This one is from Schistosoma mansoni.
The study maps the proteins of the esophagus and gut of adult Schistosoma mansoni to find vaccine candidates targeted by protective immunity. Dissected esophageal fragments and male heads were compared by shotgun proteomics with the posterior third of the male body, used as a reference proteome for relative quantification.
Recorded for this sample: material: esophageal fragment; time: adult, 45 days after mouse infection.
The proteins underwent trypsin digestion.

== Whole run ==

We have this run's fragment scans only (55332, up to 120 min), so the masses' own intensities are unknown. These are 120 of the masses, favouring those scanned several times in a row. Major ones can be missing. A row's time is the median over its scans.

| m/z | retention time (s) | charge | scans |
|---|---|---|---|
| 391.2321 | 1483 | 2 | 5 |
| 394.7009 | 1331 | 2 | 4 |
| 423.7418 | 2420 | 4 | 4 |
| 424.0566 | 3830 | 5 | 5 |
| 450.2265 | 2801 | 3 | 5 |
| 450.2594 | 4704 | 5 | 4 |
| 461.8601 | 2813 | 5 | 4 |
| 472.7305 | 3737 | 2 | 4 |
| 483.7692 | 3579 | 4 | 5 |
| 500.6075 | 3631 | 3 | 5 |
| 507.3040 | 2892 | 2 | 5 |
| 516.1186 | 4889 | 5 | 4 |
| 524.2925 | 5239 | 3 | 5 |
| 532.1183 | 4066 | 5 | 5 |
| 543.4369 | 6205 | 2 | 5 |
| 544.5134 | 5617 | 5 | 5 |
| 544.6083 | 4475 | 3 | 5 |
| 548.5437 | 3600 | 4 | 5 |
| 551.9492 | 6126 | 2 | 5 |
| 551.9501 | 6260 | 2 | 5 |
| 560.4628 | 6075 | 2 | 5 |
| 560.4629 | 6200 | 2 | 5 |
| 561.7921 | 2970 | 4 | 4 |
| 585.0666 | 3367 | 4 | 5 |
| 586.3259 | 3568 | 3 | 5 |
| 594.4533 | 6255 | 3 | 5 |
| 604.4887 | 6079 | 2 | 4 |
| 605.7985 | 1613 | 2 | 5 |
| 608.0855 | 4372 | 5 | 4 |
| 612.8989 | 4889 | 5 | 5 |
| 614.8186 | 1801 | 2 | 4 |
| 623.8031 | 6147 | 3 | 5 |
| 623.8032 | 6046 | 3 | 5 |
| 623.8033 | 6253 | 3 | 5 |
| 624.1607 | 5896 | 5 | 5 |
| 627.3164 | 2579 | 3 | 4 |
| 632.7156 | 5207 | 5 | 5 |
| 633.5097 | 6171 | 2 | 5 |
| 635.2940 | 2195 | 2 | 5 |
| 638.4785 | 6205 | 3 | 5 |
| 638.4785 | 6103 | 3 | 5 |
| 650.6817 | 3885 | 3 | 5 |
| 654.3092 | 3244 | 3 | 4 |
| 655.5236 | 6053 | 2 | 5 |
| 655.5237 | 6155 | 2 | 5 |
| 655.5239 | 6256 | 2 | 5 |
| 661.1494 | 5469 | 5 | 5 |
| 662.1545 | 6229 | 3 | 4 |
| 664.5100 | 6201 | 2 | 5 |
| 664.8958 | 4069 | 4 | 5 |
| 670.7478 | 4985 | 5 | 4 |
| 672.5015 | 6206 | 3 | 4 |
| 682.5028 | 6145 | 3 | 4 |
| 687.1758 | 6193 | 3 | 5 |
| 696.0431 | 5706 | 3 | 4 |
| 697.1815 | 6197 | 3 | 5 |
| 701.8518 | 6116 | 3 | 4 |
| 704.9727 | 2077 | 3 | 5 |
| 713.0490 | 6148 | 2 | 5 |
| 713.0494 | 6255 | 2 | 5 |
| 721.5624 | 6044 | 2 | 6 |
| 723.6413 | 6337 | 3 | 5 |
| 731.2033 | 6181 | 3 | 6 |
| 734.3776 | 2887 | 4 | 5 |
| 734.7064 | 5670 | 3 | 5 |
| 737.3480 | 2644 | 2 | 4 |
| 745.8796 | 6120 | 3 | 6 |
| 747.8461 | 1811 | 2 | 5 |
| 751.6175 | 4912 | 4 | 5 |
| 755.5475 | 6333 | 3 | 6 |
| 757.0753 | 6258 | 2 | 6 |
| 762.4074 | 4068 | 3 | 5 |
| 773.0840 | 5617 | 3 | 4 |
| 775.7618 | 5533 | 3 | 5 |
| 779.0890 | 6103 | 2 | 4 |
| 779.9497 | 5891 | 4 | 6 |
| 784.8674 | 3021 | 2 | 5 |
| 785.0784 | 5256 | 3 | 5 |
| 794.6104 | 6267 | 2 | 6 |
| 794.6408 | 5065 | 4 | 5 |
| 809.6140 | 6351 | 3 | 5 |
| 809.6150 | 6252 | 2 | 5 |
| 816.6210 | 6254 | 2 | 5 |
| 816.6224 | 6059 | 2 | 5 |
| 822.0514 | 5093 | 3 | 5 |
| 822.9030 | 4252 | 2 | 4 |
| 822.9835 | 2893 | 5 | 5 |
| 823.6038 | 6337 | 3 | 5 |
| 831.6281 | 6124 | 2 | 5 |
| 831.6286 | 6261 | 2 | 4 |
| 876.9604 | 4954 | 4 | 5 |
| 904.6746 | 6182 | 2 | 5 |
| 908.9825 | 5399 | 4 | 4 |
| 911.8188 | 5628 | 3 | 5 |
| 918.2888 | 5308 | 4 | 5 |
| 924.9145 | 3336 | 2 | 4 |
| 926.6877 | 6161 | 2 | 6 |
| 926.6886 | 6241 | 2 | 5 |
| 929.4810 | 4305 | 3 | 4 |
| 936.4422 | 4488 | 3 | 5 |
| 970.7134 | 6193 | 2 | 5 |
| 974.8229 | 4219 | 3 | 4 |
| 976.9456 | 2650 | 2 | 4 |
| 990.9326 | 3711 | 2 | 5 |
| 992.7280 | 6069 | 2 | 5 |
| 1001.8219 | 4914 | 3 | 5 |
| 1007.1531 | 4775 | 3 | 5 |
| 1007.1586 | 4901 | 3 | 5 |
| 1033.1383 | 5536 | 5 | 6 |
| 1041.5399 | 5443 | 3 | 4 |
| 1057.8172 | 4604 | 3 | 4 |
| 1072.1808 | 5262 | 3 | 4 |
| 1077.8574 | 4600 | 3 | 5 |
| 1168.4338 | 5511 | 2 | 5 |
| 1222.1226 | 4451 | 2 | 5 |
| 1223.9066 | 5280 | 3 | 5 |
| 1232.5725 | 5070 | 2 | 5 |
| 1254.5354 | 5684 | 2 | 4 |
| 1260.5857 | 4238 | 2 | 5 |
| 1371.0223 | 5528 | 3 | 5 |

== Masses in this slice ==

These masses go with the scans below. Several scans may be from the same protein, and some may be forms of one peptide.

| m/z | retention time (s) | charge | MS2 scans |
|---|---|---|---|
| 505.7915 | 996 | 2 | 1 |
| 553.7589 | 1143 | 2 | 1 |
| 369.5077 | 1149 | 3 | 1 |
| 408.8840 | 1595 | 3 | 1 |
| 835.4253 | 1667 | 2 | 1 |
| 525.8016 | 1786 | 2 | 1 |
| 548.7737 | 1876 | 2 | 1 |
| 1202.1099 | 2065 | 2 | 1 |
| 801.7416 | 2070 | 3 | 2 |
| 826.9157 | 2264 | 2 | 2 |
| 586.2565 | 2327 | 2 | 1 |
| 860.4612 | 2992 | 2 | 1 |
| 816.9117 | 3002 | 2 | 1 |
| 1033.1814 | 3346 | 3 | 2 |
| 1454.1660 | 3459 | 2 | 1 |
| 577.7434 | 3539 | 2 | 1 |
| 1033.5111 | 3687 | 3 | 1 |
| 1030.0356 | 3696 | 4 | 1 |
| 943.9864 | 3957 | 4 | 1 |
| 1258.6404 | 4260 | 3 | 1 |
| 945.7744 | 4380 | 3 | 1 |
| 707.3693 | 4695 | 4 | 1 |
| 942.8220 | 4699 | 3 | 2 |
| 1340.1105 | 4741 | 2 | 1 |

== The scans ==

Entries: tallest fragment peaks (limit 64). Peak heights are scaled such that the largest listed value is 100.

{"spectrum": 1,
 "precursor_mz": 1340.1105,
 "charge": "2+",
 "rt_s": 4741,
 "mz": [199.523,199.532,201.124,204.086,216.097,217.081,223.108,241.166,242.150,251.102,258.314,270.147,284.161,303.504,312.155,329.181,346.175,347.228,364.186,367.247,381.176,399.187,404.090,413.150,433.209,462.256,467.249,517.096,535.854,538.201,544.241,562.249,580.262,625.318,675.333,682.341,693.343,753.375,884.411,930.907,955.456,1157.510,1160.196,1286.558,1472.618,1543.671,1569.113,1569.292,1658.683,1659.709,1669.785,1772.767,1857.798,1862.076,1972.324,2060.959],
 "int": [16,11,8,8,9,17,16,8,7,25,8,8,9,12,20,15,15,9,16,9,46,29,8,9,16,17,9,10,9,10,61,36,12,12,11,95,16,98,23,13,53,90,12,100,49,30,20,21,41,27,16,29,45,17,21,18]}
Candidates, best first:
  ESISYLQSLDAWESDAMAGYDTVK - 99%
Assignments: 201.124: int SI | 216.097: int QS | 217.081: b2 | 223.108: int SY-CO | 242.150: int LQ | 251.102: int SY | 312.155: b3-H2O | 329.181: int LQS | 346.175: int ISY-H2O | 347.228: y3 | 364.186: int ISY | 399.187: b4-H2O | 462.256: y4 | 562.249: b5-H2O | 580.262: b5 | 625.318: y5 | 675.333: b6-H2O | 682.341: y6 | 693.343: b6 | 753.375: y7 | 884.411: y8 | 955.456: y9 | 1157.510: y11 | 1286.558: y12 | 1472.618: y13 | 1543.671: y14 | 1658.683: y15

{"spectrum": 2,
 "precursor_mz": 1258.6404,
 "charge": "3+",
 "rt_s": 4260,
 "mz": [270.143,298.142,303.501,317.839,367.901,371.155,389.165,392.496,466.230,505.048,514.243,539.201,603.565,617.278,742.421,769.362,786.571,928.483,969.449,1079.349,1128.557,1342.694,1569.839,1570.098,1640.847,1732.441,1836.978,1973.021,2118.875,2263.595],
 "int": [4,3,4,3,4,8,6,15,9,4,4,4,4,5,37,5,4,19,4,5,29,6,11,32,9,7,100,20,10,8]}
Candidates, best first:
  N(+0.98)SVSIDGIDSSGPPQFVVHPVGQLTIAEGEPANITAR - 55%
  other - 45%
Assignments: 298.142: int EPA | 371.155: b4-H2O | 389.165: b4 | 617.278: b6 | 742.421: y7 | 769.362: b8-H2O | 928.483: y9 | 969.449: b19++ | 1128.557: y11 | 1342.694: y13 | 1640.847: y16 | 1836.978: y18

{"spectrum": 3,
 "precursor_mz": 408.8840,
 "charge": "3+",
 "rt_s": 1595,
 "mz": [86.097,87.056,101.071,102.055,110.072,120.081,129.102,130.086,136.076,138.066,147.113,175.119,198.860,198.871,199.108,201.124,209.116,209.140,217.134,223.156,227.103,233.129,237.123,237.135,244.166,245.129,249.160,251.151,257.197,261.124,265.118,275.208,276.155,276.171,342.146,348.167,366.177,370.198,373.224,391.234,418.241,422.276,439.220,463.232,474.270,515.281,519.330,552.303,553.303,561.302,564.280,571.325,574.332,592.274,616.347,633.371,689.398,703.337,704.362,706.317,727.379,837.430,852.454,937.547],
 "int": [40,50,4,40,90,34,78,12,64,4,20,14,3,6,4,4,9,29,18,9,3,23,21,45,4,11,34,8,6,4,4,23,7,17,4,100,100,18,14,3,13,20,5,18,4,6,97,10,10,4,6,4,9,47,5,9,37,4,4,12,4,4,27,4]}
Candidates, best first:
  HVEPENPFKK - 99%
Assignments: 87.056: imm(N) | 102.055: imm(E) | 110.072: imm(H) | 120.081: imm(F) | 129.102: y1-H2O | 130.086: y1-NH3 | 147.113: y1 | 199.108: int EP-CO | 209.140: a2 | 217.134: int PF-CO | 227.103: int EP | 237.135: b2 | 245.129: int PF | 257.197: y2-H2O | 275.208: y2 | 276.171: int FK | 348.167: b3-H2O | 366.177: b3 | 373.224: int PFK | 422.276: y3 | 463.232: b4 | 519.330: y4 | 564.280: a5 | 592.274: b5 | 616.347: y5-NH3 | 633.371: y5 | 706.317: b6

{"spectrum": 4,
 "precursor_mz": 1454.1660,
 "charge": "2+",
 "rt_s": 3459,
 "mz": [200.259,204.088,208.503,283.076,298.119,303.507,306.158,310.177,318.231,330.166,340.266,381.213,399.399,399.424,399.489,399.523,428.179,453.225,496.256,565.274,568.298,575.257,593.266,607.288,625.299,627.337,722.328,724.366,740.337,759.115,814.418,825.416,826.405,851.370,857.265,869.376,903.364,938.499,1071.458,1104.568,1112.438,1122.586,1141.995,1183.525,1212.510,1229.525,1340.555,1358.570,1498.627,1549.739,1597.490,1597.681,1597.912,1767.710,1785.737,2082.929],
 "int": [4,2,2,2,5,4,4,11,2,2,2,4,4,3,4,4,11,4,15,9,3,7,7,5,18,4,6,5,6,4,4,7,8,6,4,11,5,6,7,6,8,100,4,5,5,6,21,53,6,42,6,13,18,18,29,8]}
Candidates, best first:
  ESAPAHFETC(+57.02)VEPTNDPSLTVEWYK - 99%
Assignments: 306.158: int PAH | 310.177: y2 | 330.166: int TVE | 428.179: int PTND | 453.225: int PAHF | 496.256: y3 | 565.274: a6 | 575.257: b6-H2O | 593.266: b6 | 607.288: y4-H2O | 625.299: y4 | 627.337: int PSLTVE | 722.328: b7-H2O | 724.366: y5 | 740.337: b7 | 825.416: y6 | 851.370: b8-H2O | 869.376: b8 | 938.499: y7 | 1104.568: y9-H2O | 1112.438: b10-H2O | 1122.586: y9 | 1229.525: b11 | 1340.555: b12-H2O | 1358.570: b12 | 1785.737: b16

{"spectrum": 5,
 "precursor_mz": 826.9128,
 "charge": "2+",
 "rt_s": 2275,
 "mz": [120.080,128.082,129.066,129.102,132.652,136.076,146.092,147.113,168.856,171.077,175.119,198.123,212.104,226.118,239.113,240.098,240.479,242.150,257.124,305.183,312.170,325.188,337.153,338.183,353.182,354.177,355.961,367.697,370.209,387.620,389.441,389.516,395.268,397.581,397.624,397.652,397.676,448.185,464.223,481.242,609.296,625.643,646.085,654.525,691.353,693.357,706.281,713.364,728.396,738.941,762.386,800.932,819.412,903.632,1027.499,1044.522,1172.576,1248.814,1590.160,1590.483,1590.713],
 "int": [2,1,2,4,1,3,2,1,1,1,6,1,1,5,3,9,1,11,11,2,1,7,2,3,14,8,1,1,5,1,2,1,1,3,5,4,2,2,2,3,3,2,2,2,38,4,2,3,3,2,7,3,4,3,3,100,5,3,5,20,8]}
Candidates, best first:
  (-17.03)-QQIQQPQQPQQYR - 99%
Assignments: 136.076: imm(Y) | 175.119: y1 | 198.123: int QP-CO | 212.104: a2 | 226.118: int QP | 240.098: b2 | 242.150: int QI | 257.124: int QQ | 325.188: a3 | 338.183: y2 | 353.182: b3 | 354.177: int QQP | 370.209: int QIQ | 481.242: b4 | 609.296: b5 | 691.353: y5 | 819.412: y6 | 1027.499: y8-NH3 | 1044.522: y8 | 1172.576: y9

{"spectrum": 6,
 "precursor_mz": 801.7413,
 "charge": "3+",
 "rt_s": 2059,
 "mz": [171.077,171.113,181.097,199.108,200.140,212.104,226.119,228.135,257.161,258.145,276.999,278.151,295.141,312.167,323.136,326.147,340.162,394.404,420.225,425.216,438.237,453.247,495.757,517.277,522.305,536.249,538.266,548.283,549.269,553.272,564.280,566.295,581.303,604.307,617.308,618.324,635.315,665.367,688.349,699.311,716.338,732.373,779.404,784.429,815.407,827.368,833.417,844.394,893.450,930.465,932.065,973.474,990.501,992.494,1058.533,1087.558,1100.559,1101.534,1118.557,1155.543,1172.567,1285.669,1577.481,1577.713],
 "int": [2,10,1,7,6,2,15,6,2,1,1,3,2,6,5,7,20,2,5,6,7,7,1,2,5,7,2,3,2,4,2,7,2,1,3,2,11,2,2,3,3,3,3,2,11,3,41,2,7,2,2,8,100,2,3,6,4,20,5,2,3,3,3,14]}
Candidates, best first:
  TPPPPQSQPQNIQPNNVQYQK - 99%
Assignments: 171.113: a2 | 181.097: b2-H2O | 199.108: b2 | 200.140: int NI-CO | 212.104: int PN | 226.119: int PQ | 228.135: int NI | 257.161: y2-H2O | 258.145: y2-NH3 | 278.151: b3-H2O | 326.147: int PNN | 340.162: int PQN | 420.225: y3-H2O | 425.216: int PNNV | 438.237: y3 | 453.247: int PQNI | 495.757: y8++ | 517.277: int PPPPQ | 538.266: int PPQSQ | 548.283: y4-H2O | 549.269: y4-NH3 | 553.272: int PNNVQ | 566.295: y4 | 581.303: int PQNIQ | 604.307: int PPPPQS | 618.324: b6 | 635.315: int PPPQSQ | 665.367: y5 | 716.338: int PNNVQY | 779.404: y6 | 815.407: b8-H2O | 833.417: b8 | 893.450: y7 | 930.465: b9 | 973.474: y8-NH3 | 990.501: y8 | 1058.533: b10 | 1101.534: y9-NH3 | 1118.557: y9 | 1155.543: b11-NH3 | 1172.567: b11 | 1285.669: b12

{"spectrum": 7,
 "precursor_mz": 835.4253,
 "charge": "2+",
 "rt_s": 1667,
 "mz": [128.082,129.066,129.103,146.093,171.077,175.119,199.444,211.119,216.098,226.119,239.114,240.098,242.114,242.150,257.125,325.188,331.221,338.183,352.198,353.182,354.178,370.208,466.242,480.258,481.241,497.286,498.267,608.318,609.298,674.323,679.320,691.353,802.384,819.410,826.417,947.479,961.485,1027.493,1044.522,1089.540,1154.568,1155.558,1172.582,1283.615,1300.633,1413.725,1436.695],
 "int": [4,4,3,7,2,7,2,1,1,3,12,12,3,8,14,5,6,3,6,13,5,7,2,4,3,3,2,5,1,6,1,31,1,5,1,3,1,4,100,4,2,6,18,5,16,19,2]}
Relative to scan 5, the neutral mass is about 17.03 Da heavier. The peaks in common include scan 5's y1, y2, y5, y6, y8 and y9. Shifted by that mass: that scan's b2 to 257.125, b3 to 370.208, b4 to 498.267.
Candidates, best first:
  QQIQQPQQPQQYR - 99%
Assignments: 175.119: y1 | 226.119: int QP | 239.114: b2-H2O | 240.098: b2-NH3 | 242.150: int QI | 257.125: b2 | 338.183: y2 | 352.198: b3-H2O | 353.182: b3-NH3 | 354.178: int QQP | 370.208: b3 | 466.242: y3 | 480.258: b4-H2O | 481.241: b4-NH3 | 498.267: b4 | 608.318: b5-H2O | 609.298: b5-NH3 | 674.323: y5-NH3 | 691.353: y5 | 802.384: y6-NH3 | 819.410: y6 | 826.417: precursor-H2O++ | 947.479: y7 | 961.485: b8-H2O | 1027.493: y8-NH3 | 1044.522: y8 | 1155.558: y9-NH3 | 1172.582: y9 | 1283.615: y10-NH3 | 1300.633: y10 | 1413.725: y11

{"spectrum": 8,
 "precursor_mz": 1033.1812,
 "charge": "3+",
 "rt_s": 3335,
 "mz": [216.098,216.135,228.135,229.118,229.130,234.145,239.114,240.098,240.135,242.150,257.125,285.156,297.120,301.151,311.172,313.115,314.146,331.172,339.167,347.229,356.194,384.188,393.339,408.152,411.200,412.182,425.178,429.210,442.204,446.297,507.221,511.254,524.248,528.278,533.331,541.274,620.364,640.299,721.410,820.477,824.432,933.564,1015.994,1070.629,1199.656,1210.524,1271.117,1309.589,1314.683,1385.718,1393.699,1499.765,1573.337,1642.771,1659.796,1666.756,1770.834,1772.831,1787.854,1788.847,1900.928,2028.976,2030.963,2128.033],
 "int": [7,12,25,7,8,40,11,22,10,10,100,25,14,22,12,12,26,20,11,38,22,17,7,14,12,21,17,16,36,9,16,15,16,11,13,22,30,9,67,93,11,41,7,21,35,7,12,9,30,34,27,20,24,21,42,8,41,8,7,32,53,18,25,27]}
Candidates, best first:
  NAAGQVQSNVVELQC(+57.02)NADEHIVTSSVLSK - 99%
Assignments: 216.098: int QS | 216.135: y2-H2O | 228.135: int QV | 229.118: int VE | 229.130: a3 | 234.145: y2 | 239.114: b3-H2O | 240.098: b3-NH3 | 242.150: int LQ | 257.125: b3 | 285.156: int GQV | 297.120: b4-NH3 | 301.151: int SNV | 314.146: b4 | 347.229: y3 | 356.194: int QVQ | 425.178: b5-NH3 | 429.210: int VQSN | 442.204: b5 | 446.297: y4 | 524.248: b6-NH3 | 533.331: y5 | 541.274: b6 | 620.364: y6 | 721.410: y7 | 820.477: y8 | 933.564: y9 | 1070.629: y10 | 1199.656: y11 | 1314.683: y12 | 1385.718: y13 | 1499.765: y14 | 1642.771: y15-NH3 | 1659.796: y15 | 1770.834: y16-NH3 | 1787.854: y16 | 1900.928: y17

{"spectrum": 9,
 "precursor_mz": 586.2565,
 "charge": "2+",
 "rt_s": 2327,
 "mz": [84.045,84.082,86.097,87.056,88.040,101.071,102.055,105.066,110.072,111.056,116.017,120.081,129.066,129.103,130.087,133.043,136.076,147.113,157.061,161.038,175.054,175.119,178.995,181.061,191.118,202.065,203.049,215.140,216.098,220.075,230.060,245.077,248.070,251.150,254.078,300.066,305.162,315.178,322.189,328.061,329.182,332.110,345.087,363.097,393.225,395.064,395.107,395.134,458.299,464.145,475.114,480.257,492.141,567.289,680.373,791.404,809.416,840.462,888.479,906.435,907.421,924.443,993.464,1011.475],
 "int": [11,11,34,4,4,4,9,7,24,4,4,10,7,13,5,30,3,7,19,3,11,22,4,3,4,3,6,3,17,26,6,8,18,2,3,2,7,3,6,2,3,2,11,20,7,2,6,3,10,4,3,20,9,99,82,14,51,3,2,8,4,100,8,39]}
Candidates, best first:
  C(+57.02)SDELSSAFR - 99%
Assignments: 84.045: imm(E-H2O) | 86.097: imm(L/I) | 88.040: imm(D) | 102.055: imm(E) | 120.081: imm(F) | 133.043: a1 | 175.119: y1 | 220.075: a2 | 230.060: b2-H2O | 245.077: int DE | 248.070: b2 | 305.162: y2-NH3 | 322.189: y2 | 332.110: int SDE | 345.087: b3-H2O | 363.097: b3 | 393.225: y3 | 464.145: a4 | 480.257: y4 | 492.141: b4 | 567.289: y5 | 680.373: y6 | 791.404: y7-H2O | 809.416: y7 | 906.435: y8-H2O | 907.421: y8-NH3 | 924.443: y8 | 993.464: y9-H2O | 1011.475: y9

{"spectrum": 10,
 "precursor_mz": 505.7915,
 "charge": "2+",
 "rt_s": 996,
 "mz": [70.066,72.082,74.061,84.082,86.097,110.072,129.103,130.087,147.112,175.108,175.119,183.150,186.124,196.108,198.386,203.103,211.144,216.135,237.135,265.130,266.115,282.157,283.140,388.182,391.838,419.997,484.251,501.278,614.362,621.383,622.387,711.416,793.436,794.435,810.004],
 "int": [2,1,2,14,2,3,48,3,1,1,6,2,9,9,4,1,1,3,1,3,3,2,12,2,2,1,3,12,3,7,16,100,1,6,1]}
Candidates, best first:
  NGKPLPAASR - 90%
Assignments: 70.066: imm(P) | 84.082: imm(K-NH3) | 86.097: imm(L/I) | 175.119: y1 | 183.150: int PL-CO | 186.124: int GK | 211.144: int PL | 282.157: b3-H2O | 283.140: b3-NH3 | 484.251: y5-NH3 | 501.278: y5 | 614.362: y6 | 711.416: y7

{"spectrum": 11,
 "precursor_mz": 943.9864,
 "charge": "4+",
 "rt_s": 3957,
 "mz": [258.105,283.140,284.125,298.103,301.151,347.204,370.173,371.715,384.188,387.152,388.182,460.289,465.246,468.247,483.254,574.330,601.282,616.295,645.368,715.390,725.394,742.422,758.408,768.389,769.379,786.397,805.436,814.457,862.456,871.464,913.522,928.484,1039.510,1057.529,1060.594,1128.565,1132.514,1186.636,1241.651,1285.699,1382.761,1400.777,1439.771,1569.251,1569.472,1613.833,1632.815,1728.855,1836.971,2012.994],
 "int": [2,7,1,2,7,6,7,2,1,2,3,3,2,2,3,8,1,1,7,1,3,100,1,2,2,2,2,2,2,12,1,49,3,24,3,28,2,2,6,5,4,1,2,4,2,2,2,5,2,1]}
Candidates, best first:
  NSVSIDGIDSSGPPQFVVHPVGQLTIAEGEPANITAR - 90%
Assignments: 283.140: b3-H2O | 284.125: b3-NH3 | 301.151: b3 | 347.204: y3 | 370.173: b4-H2O | 371.715: y7++ | 387.152: int AEGE | 388.182: b4 | 460.289: y4 | 483.254: b5-H2O | 574.330: y5 | 616.295: b6 | 645.368: y6 | 725.394: y7-NH3 | 742.422: y7 | 758.408: a8 | 768.389: b8-H2O | 769.379: b8-NH3 | 786.397: b8 | 871.464: y8 | 928.484: y9 | 1039.510: y10-H2O | 1057.529: y10 | 1128.565: y11 | 1132.514: b12 | 1241.651: y12 | 1836.971: y18

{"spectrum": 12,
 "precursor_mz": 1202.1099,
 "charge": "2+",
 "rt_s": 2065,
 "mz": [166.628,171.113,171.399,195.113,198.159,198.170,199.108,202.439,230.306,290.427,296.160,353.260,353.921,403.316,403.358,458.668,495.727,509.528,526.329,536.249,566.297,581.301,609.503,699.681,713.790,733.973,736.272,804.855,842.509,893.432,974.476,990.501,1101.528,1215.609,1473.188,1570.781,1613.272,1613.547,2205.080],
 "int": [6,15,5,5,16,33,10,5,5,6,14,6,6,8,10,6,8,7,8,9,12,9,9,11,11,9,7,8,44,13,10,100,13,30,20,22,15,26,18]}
The same neutral mass as scan 6, in a different charge state and at about the same time. Recurring here: scan 6's b2, y4, y7 and y8.
Candidates, best first:
  TPPPPQSQPQNIQPNNVQYQK - 90%
Assignments: 171.113: a2 | 199.108: b2 | 296.160: b3 | 566.297: y4 | 581.301: int PQNIQ | 893.432: y7 | 990.501: y8 | 1101.528: y9-NH3 | 1570.781: y13 | 2205.080: y19

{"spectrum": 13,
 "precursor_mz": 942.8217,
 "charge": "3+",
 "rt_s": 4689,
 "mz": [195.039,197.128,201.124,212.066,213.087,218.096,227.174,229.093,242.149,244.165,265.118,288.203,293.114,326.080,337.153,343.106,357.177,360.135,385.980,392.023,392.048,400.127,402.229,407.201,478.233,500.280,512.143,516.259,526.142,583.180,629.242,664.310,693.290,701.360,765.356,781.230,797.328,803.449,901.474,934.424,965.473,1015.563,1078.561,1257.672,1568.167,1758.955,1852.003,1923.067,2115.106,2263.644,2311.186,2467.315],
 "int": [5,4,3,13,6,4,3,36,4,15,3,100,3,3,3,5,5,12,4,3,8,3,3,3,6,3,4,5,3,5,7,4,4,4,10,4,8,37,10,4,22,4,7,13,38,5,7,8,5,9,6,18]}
Candidates, best first:
  NNMGEAAAETILIIEPQLDFRPDLR - 60%
  other - 40%
Assignments: 212.066: b2-NH3 | 213.087: int PD | 227.174: int IL | 229.093: b2 | 242.149: int QL | 288.203: y2 | 343.106: b3-NH3 | 357.177: int QLD | 360.135: b3 | 400.127: b4-NH3 | 402.229: y6++ | 500.280: y4 | 516.259: int DFRP | 803.449: y6 | 2467.315: y22
Probably mixed in: YELQDVWPDSVDDSVITVTWSM(+15.99)PK (3+), giving 244.165: y2 | 293.114: b2 | 478.233: y4 | 664.310: y5 | 765.356: y6 | 934.424: b7 | 965.473: y8 | 1078.561: y9

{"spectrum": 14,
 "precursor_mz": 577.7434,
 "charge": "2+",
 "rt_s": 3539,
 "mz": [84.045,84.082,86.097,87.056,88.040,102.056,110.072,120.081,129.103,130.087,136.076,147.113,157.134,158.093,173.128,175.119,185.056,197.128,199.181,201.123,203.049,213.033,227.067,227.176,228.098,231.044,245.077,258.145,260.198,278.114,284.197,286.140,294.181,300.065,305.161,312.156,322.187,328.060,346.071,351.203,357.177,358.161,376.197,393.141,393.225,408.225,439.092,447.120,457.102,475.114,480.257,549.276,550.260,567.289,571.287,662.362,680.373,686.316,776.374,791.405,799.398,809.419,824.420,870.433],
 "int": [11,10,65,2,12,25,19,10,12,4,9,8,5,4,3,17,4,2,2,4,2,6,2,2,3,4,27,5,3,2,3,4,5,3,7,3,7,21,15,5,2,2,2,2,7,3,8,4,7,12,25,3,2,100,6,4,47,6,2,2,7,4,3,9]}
Relative to scan 9, the neutral mass is about 17.03 Da lighter. Recurring here: that scan's y1, y2, y3, y4, y5, y6 and y7. Moved by the same mass: that scan's b2 to 231.044, b3 to 346.071, b4 to 475.114.
Candidates, best first:
  C(+39.99)SDELSSAFR - 75%
  other - 25%
Assignments: 84.045: imm(E-H2O) | 86.097: imm(L/I) | 88.040: imm(D) | 102.056: imm(E) | 120.081: imm(F) | 158.093: y1-NH3 | 173.128: int LS-CO | 175.119: y1 | 201.123: int LS | 203.049: a2 | 213.033: b2-H2O | 227.067: int DE-H2O | 231.044: b2 | 245.077: int DE | 305.161: y2-NH3 | 322.187: y2 | 328.060: b3-H2O | 346.071: b3 | 358.161: int DEL | 376.197: y3-NH3 | 393.225: y3 | 447.120: a4 | 457.102: b4-H2O | 475.114: b4 | 480.257: y4 | 549.276: y5-H2O | 550.260: y5-NH3 | 567.289: y5 | 662.362: y6-H2O | 680.373: y6 | 791.405: y7-H2O | 809.419: y7

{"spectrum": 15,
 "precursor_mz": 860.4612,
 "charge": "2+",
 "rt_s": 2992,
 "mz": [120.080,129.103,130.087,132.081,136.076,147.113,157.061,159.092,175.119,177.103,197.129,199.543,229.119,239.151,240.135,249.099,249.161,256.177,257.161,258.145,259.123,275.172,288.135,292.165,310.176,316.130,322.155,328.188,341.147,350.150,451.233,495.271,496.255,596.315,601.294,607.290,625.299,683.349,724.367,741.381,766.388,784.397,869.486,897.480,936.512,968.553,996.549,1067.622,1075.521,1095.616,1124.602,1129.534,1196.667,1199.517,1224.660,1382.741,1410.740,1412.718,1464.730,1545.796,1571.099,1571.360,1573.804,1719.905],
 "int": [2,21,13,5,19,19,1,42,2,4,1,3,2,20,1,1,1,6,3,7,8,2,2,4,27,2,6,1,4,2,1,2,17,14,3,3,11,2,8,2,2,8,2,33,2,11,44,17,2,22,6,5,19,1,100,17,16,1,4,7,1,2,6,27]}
Candidates, best first:
  VRPAGDSTLVVEWYK - 99%
Assignments: 129.103: y1-H2O | 130.087: y1-NH3 | 136.076: imm(Y) | 147.113: y1 | 159.092: imm(W) | 229.119: int VE | 239.151: b2-NH3 | 256.177: b2 | 288.135: int EW-CO | 292.165: y2-H2O | 310.176: y2 | 316.130: int EW | 322.155: int WY-CO | 328.188: int VVE | 341.147: int PAGD | 350.150: int WY | 496.255: y3 | 596.315: b6 | 607.290: y4-H2O | 625.299: y4 | 683.349: b7 | 724.367: y5 | 766.388: b8-H2O | 784.397: b8 | 869.486: a9 | 897.480: b9 | 936.512: y7 | 968.553: a10 | 996.549: b10 | 1067.622: a11 | 1095.616: b11 | 1124.602: y9 | 1196.667: a12 | 1224.660: b12 | 1382.741: a13 | 1410.740: b13 | 1464.730: y13 | 1573.804: b14 | 1719.905: precursor

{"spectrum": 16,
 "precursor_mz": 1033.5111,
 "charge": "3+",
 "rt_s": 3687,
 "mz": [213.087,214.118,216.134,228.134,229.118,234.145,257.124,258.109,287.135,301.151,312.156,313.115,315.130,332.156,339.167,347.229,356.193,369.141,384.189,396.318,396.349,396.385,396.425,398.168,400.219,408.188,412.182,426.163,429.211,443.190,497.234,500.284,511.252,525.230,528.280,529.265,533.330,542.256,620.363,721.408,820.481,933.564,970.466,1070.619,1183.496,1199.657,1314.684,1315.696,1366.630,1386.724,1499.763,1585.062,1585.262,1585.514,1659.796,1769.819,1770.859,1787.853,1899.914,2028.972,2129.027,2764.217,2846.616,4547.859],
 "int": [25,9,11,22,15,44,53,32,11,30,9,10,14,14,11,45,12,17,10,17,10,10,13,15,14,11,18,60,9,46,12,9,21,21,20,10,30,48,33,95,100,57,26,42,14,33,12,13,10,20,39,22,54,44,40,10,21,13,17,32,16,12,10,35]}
Relative to scan 8, the neutral mass is about 0.99 Da heavier. The peaks in common include that scan's y8, y9, y10, y11, y12, y14, y15 and y16. Moved by the same mass: scan 8's b3 to 258.109, b4 to 315.130, b5 to 443.190, b6 to 542.256.
Candidates, best first:
  N(+0.98)AAGQVQSNVVELQC(+57.02)NADEHIVTSSVLSK - 75%
  other - 25%
Assignments: 214.118: int NV | 216.134: y2-H2O | 228.134: int QV | 229.118: int VE | 234.145: y2 | 257.124: int AGQ | 258.109: b3 | 287.135: a4 | 301.151: int SNV | 315.130: b4 | 347.229: y3 | 356.193: int QVQ | 400.219: int SNVV | 426.163: b5-NH3 | 429.211: int VQSN | 443.190: b5 | 525.230: b6-NH3 | 533.330: y5 | 542.256: b6 | 620.363: y6 | 721.408: y7 | 820.481: y8 | 933.564: y9 | 970.466: b10 | 1070.619: y10 | 1199.657: y11 | 1314.684: y12 | 1315.696: y12 isotope | 1499.763: y14 | 1659.796: y15 | 1770.859: y16-NH3 | 1787.853: y16 | 2129.027: y19

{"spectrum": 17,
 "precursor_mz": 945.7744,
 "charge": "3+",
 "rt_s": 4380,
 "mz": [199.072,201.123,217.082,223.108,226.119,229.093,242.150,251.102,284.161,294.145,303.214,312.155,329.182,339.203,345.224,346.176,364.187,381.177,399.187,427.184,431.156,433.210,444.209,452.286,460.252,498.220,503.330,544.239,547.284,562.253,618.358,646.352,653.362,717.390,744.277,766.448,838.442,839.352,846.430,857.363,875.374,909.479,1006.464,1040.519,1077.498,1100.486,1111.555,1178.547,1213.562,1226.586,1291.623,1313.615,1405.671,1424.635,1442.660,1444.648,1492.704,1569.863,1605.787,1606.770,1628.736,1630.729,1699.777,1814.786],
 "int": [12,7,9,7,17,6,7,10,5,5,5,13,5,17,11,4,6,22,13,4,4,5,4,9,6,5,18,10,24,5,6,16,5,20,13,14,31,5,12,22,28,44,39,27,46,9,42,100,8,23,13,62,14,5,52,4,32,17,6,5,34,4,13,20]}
Compared with scan 1, the neutral mass is about 156.09 Da heavier. Recurring here: that scan's b2. Moved by the same mass: that scan's y3 to 503.330 (y4 here), y4 to 618.358 (y5 here), y6 to 838.442 (y7 here), y7 to 909.479 (y8 here), y8 to 1040.519 (y9 here).
Candidates, best first:
  ESISYLQSLDAWESDAMAGYDTVKR - 99%
Assignments: 199.072: b2-H2O | 201.123: int SI | 217.082: b2 | 223.108: int SY-CO | 242.150: int LQ | 251.102: int SY | 303.214: y2 | 312.155: b3-H2O | 329.182: int LQS | 346.176: int ISY-H2O | 364.187: int ISY | 399.187: b4-H2O | 444.209: int QSLD | 503.330: y4 | 562.253: b5-H2O | 618.358: y5 | 838.442: y7 | 909.479: y8 | 1040.519: y9 | 1111.555: y10 | 1226.586: y11 | 1313.615: y12 | 1424.635: y13-H2O | 1442.660: y13 | 1628.736: y14 | 1699.777: y15 | 1814.786: y16

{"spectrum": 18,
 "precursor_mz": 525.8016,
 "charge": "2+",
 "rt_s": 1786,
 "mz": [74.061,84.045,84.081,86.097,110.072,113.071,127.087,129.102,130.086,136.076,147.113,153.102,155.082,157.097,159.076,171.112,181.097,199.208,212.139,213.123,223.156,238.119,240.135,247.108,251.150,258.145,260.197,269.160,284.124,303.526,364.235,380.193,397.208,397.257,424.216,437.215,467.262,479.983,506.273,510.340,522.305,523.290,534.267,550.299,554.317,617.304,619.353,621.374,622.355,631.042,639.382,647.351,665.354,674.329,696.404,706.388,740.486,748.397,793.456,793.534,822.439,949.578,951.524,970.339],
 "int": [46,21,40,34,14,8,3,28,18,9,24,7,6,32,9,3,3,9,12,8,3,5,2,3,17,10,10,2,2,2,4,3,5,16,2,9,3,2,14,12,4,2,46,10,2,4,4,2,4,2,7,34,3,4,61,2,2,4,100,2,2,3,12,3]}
Candidates, best first:
  VGTPGELHIK - 99%
Assignments: 74.061: imm(T) | 84.045: imm(E-H2O) | 84.081: imm(K-NH3) | 86.097: imm(L/I) | 110.072: imm(H) | 127.087: int PG-CO | 129.102: a2 | 130.086: y1-NH3 | 147.113: y1 | 155.082: int PG | 157.097: b2 | 159.076: int GT | 223.156: int LH-CO | 240.135: b3-H2O | 251.150: int LH | 258.145: b3 | 260.197: y2 | 284.124: int PGE | 364.235: int LHI | 380.193: int ELH | 397.208: int PGEL | 397.257: y3 | 437.215: int GELH | 467.262: y9-H2O++ | 510.340: y4 | 534.267: int PGELH | 621.374: y5-H2O | 622.355: y5-NH3 | 639.382: y5 | 647.351: int PGELHI | 696.404: y6 | 793.456: y7 | 951.524: y9

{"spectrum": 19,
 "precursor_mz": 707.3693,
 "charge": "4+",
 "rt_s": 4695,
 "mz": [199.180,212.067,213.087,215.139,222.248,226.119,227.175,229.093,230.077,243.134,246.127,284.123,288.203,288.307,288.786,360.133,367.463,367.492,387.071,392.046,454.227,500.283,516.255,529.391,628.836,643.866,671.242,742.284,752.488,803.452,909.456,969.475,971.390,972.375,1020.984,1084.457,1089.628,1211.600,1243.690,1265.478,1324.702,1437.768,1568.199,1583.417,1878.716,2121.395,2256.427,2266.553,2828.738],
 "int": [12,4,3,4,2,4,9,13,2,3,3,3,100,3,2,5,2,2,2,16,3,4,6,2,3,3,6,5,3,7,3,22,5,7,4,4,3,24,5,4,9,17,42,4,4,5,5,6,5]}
Candidates, best first:
  NNMGEAAAETILIIEPQLDFRPDLR - 90%
Assignments: 212.067: b2-NH3 | 229.093: b2 | 288.203: y2 | 360.133: b3 | 454.227: int PQLD | 500.283: y4 | 516.255: int DFRP | 628.836: y10++ | 671.242: b7-NH3 | 742.284: b8-NH3 | 803.452: y6 | 971.390: b10-H2O | 972.375: b10-NH3

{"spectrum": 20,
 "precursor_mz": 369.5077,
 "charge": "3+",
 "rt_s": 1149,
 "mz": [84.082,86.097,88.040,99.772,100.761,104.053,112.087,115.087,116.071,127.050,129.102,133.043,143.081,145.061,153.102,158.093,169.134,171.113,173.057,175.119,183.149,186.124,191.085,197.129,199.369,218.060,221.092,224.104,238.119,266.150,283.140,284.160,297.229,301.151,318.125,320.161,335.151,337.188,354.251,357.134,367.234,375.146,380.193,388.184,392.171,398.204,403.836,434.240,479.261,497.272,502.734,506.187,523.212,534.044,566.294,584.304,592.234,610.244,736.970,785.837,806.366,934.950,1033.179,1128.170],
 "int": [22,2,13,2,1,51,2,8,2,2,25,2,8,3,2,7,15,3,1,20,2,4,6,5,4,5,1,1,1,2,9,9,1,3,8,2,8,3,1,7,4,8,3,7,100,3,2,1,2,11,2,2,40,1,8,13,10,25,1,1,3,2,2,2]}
Candidates, best first:
  DGKPVSMGC(+57.02)R - 99%
Assignments: 84.082: imm(K-NH3) | 88.040: a1 | 104.053: imm(M) | 112.087: imm(R-NH3) | 133.043: imm(C(cam)) | 145.061: a2 | 158.093: y1-NH3 | 169.134: int PV-CO | 173.057: b2 | 175.119: y1 | 186.124: int GK | 197.129: int PV | 218.060: int GC(+57.02) | 266.150: int PVS-H2O | 283.140: b3-H2O | 284.160: int PVS | 301.151: b3 | 318.125: y2-NH3 | 335.151: y2 | 375.146: y3-NH3 | 380.193: b4-H2O | 392.171: y3 | 398.204: b4 | 479.261: b5-H2O | 497.272: b5 | 506.187: y4-NH3 | 523.212: y4 | 566.294: b6-H2O | 584.304: b6 | 592.234: y5-H2O | 610.244: y5 | 806.366: y7

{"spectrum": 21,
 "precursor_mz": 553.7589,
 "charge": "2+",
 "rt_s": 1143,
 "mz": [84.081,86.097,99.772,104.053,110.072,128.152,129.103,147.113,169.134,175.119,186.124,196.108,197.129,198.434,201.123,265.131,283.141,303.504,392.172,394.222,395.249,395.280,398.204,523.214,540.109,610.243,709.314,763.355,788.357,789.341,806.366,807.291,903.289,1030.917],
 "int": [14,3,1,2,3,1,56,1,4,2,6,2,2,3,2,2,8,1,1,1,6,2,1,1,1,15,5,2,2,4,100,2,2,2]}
Same neutral mass as scan 20, at another charge and at about the same time. Recurring here: scan 20's b4, y1, y3, y4, y5 and y7.
Candidates, best first:
  DGKPVSMGC(+57.02)R - 99%
Assignments: 84.081: imm(K-NH3) | 104.053: imm(M) | 169.134: int PV-CO | 175.119: y1 | 186.124: int GK | 197.129: int PV | 283.141: b3-H2O | 392.172: y3 | 398.204: b4 | 523.214: y4 | 610.243: y5 | 709.314: y6 | 788.357: y7-H2O | 789.341: y7-NH3 | 806.366: y7

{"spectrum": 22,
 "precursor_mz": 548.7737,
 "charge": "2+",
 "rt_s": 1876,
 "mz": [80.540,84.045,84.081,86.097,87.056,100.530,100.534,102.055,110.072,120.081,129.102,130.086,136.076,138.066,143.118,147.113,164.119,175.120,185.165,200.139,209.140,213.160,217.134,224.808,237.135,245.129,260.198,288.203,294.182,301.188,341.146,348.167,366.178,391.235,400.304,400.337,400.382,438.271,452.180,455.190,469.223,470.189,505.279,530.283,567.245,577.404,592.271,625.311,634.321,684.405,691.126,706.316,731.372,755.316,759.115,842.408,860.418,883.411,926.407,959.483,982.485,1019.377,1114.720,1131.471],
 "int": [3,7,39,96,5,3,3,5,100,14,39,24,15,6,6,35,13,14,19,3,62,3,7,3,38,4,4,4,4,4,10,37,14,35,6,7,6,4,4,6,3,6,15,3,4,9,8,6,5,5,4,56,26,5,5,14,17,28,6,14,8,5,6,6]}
Against scan 3, this peptide measures about 128.10 Da lighter. The peaks in common include scan 3's b2, b3, b5, b6 and y1. Moved by the same mass: scan 3's y3 to 294.182 (y2 here), y4 to 391.235 (y3 here), y5 to 505.279 (y4 here).
Candidates, best first:
  HVEPENPFK - 99%
Assignments: 84.045: imm(E-H2O) | 84.081: imm(K-NH3) | 87.056: imm(N) | 102.055: imm(E) | 110.072: imm(H) | 120.081: imm(F) | 129.102: y1-H2O | 130.086: y1-NH3 | 147.113: y1 | 209.140: a2 | 217.134: int PF-CO | 237.135: b2 | 245.129: int PF | 294.182: y2 | 341.146: int PEN | 348.167: b3-H2O | 366.178: b3 | 391.235: y3 | 470.189: int EPEN | 505.279: y4 | 592.271: b5 | 634.321: y5 | 706.316: b6 | 731.372: y6 | 842.408: y7-H2O | 860.418: y7 | 959.483: y8

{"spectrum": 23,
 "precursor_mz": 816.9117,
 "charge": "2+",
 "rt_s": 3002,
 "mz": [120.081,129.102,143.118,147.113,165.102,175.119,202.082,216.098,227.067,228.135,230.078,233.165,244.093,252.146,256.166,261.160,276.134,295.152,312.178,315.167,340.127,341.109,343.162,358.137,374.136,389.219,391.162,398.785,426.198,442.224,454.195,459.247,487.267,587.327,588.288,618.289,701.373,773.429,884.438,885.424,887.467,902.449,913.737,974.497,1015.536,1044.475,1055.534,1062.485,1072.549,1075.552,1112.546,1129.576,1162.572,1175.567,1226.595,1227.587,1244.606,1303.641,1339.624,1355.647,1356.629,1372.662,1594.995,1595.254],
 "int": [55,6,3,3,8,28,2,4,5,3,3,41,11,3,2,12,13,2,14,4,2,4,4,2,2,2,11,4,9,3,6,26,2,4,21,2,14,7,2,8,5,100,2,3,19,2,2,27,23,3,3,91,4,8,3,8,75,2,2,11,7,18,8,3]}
Candidates, best first:
  IFQDGGISNLEFHR - 99%
Assignments: 120.081: imm(F) | 175.119: y1 | 202.082: int SN | 216.098: int QD-CO | 228.135: int NL | 230.078: int DGG | 233.165: a2 | 244.093: int QD | 261.160: b2 | 276.134: int FQ | 295.152: y2-NH3 | 312.178: y2 | 315.167: int ISN | 343.162: int DGGI | 358.137: int QDGG | 389.219: b3 | 391.162: int FQD | 442.224: y3-NH3 | 459.247: y3 | 588.288: y4 | 618.289: b6 | 701.373: y5 | 884.438: y7-H2O | 885.424: y7-NH3 | 902.449: y7 | 1015.536: y8 | 1055.534: y9-NH3 | 1072.549: y9 | 1112.546: y10-NH3 | 1129.576: y10 | 1226.595: y11-H2O | 1227.587: y11-NH3 | 1244.606: y11 | 1303.641: b12-H2O | 1355.647: y12-NH3 | 1372.662: y12

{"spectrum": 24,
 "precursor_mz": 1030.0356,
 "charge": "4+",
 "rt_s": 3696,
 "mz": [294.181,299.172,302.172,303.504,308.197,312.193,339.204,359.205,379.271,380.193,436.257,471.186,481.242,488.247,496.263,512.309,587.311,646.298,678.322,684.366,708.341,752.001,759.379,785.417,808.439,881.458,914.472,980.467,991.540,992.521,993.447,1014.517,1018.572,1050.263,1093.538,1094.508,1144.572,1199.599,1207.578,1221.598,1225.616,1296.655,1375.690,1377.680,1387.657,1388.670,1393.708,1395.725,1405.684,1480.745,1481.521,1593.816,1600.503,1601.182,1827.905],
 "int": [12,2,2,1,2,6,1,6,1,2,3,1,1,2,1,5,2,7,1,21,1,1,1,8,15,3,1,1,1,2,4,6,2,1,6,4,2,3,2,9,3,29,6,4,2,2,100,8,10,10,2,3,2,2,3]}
Candidates, best first:
  LNASPNQRPDQPSPPIQMLQPLTISPPGQTQTPVESPR - 90%
Assignments: 294.181: int PLT-H2O | 299.172: b3 | 302.172: int TIS | 308.197: int PPI | 312.193: int PLT | 339.204: int PIQ | 359.205: y3 | 380.193: int PPGQ | 436.257: int PPIQ | 481.242: b9-NH3++ | 488.247: y4 | 496.263: int PNQR | 512.309: int PLTIS | 587.311: y5 | 684.366: y6 | 708.341: int PNQRPD | 785.417: y7 | 881.458: b8 | 1014.517: y9 | 1093.538: b10 | 1199.599: y11 | 1221.598: b11 | 1296.655: y12 | 1375.690: y13-H2O | 1377.680: a13 | 1387.657: b13-H2O | 1388.670: b13-NH3 | 1393.708: y13 | 1405.684: b13 | 1480.745: y14 | 1593.816: y15

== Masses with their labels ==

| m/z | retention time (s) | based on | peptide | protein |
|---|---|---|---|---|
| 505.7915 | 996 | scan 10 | NGKPLPAASR | Kettin/titin-related protein (A0A5K4F288) |
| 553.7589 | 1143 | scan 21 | DGKPVSMGC(+57.02)R | Kettin/titin-related protein (A0A5K4F288) |
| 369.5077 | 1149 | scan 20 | DGKPVSMGC(+57.02)R | Kettin/titin-related protein (A0A5K4F288) |
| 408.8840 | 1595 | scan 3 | HVEPENPFKK | Kettin/titin-related protein (A0A5K4F288) |
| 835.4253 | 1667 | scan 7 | QQIQQPQQPQQYR | Kettin/titin-related protein (A0A5K4F288) |
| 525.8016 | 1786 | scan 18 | VGTPGELHIK | Kettin/titin-related protein (A0A5K4F288) |
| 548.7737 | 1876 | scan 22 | HVEPENPFK | Kettin/titin-related protein (A0A5K4F288) |
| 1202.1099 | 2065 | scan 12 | TPPPPQSQPQNIQPNNVQYQK | Kettin/titin-related protein (A0A5K4F288) |
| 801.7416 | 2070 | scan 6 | TPPPPQSQPQNIQPNNVQYQK | Kettin/titin-related protein (A0A5K4F288) |
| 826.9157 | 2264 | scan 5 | (-17.03)-QQIQQPQQPQQYR | Kettin/titin-related protein (A0A5K4F288) |
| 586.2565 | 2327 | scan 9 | C(+57.02)SDELSSAFR | Kettin/titin-related protein (A0A5K4F288) |
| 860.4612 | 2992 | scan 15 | VRPAGDSTLVVEWYK | Kettin/titin-related protein (A0A5K4F288) |
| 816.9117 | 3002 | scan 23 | IFQDGGISNLEFHR | Kettin/titin-related protein (A0A5K4F288) |
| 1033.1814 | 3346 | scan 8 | NAAGQVQSNVVELQC(+57.02)NADEHIVTSSVLSK | Kettin/titin-related protein (A0A5K4F288) |
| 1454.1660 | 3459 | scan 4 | ESAPAHFETC(+57.02)VEPTNDPSLTVEWYK | Kettin/titin-related protein (A0A5K4F288) |
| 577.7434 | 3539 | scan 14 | C(+39.99)SDELSSAFR (uncertain) | Kettin/titin-related protein (A0A5K4F288), if the peptide is right |
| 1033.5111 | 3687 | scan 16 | N(+0.98)AAGQVQSNVVELQC(+57.02)NADEHIVTSSVLSK (uncertain) | Kettin/titin-related protein (A0A5K4F288), if the peptide is right |
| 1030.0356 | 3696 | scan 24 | LNASPNQRPDQPSPPIQMLQPLTISPPGQTQTPVESPR | Kettin/titin-related protein (A0A5K4F288) |
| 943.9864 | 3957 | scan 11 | NSVSIDGIDSSGPPQFVVHPVGQLTIAEGEPANITAR | Kettin/titin-related protein (A0A5K4F288) |
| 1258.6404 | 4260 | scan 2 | N(+0.98)SVSIDGIDSSGPPQFVVHPVGQLTIAEGEPANITAR (uncertain) | Kettin/titin-related protein (A0A5K4F288), if the peptide is right |
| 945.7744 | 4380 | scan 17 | ESISYLQSLDAWESDAMAGYDTVKR | Kettin/titin-related protein (A0A5K4F288) |
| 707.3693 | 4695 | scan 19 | NNMGEAAAETILIIEPQLDFRPDLR | Kettin/titin-related protein (A0A5K4F288) |
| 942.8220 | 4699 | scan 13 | NNMGEAAAETILIIEPQLDFRPDLR (uncertain) | Kettin/titin-related protein (A0A5K4F288), if the peptide is right |
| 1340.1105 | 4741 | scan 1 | ESISYLQSLDAWESDAMAGYDTVK | Kettin/titin-related protein (A0A5K4F288) |

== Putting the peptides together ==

- Scans 1, 3, 4, 5, 6, 7, 8, 9, 10, 11, 12, 15, 17, 18, 19, 20, 21, 22, 23 and 24: 17 peptides of Kettin/titin-related protein (A0A5K4F288). These scans cover residues 121-133, 402-463, 571-605, 636-689, 749-772, 777-811, 820-829, 883-903 and 957-994 of its 1064 residues. Scans 2, 13, 14 and 16 may belong here too.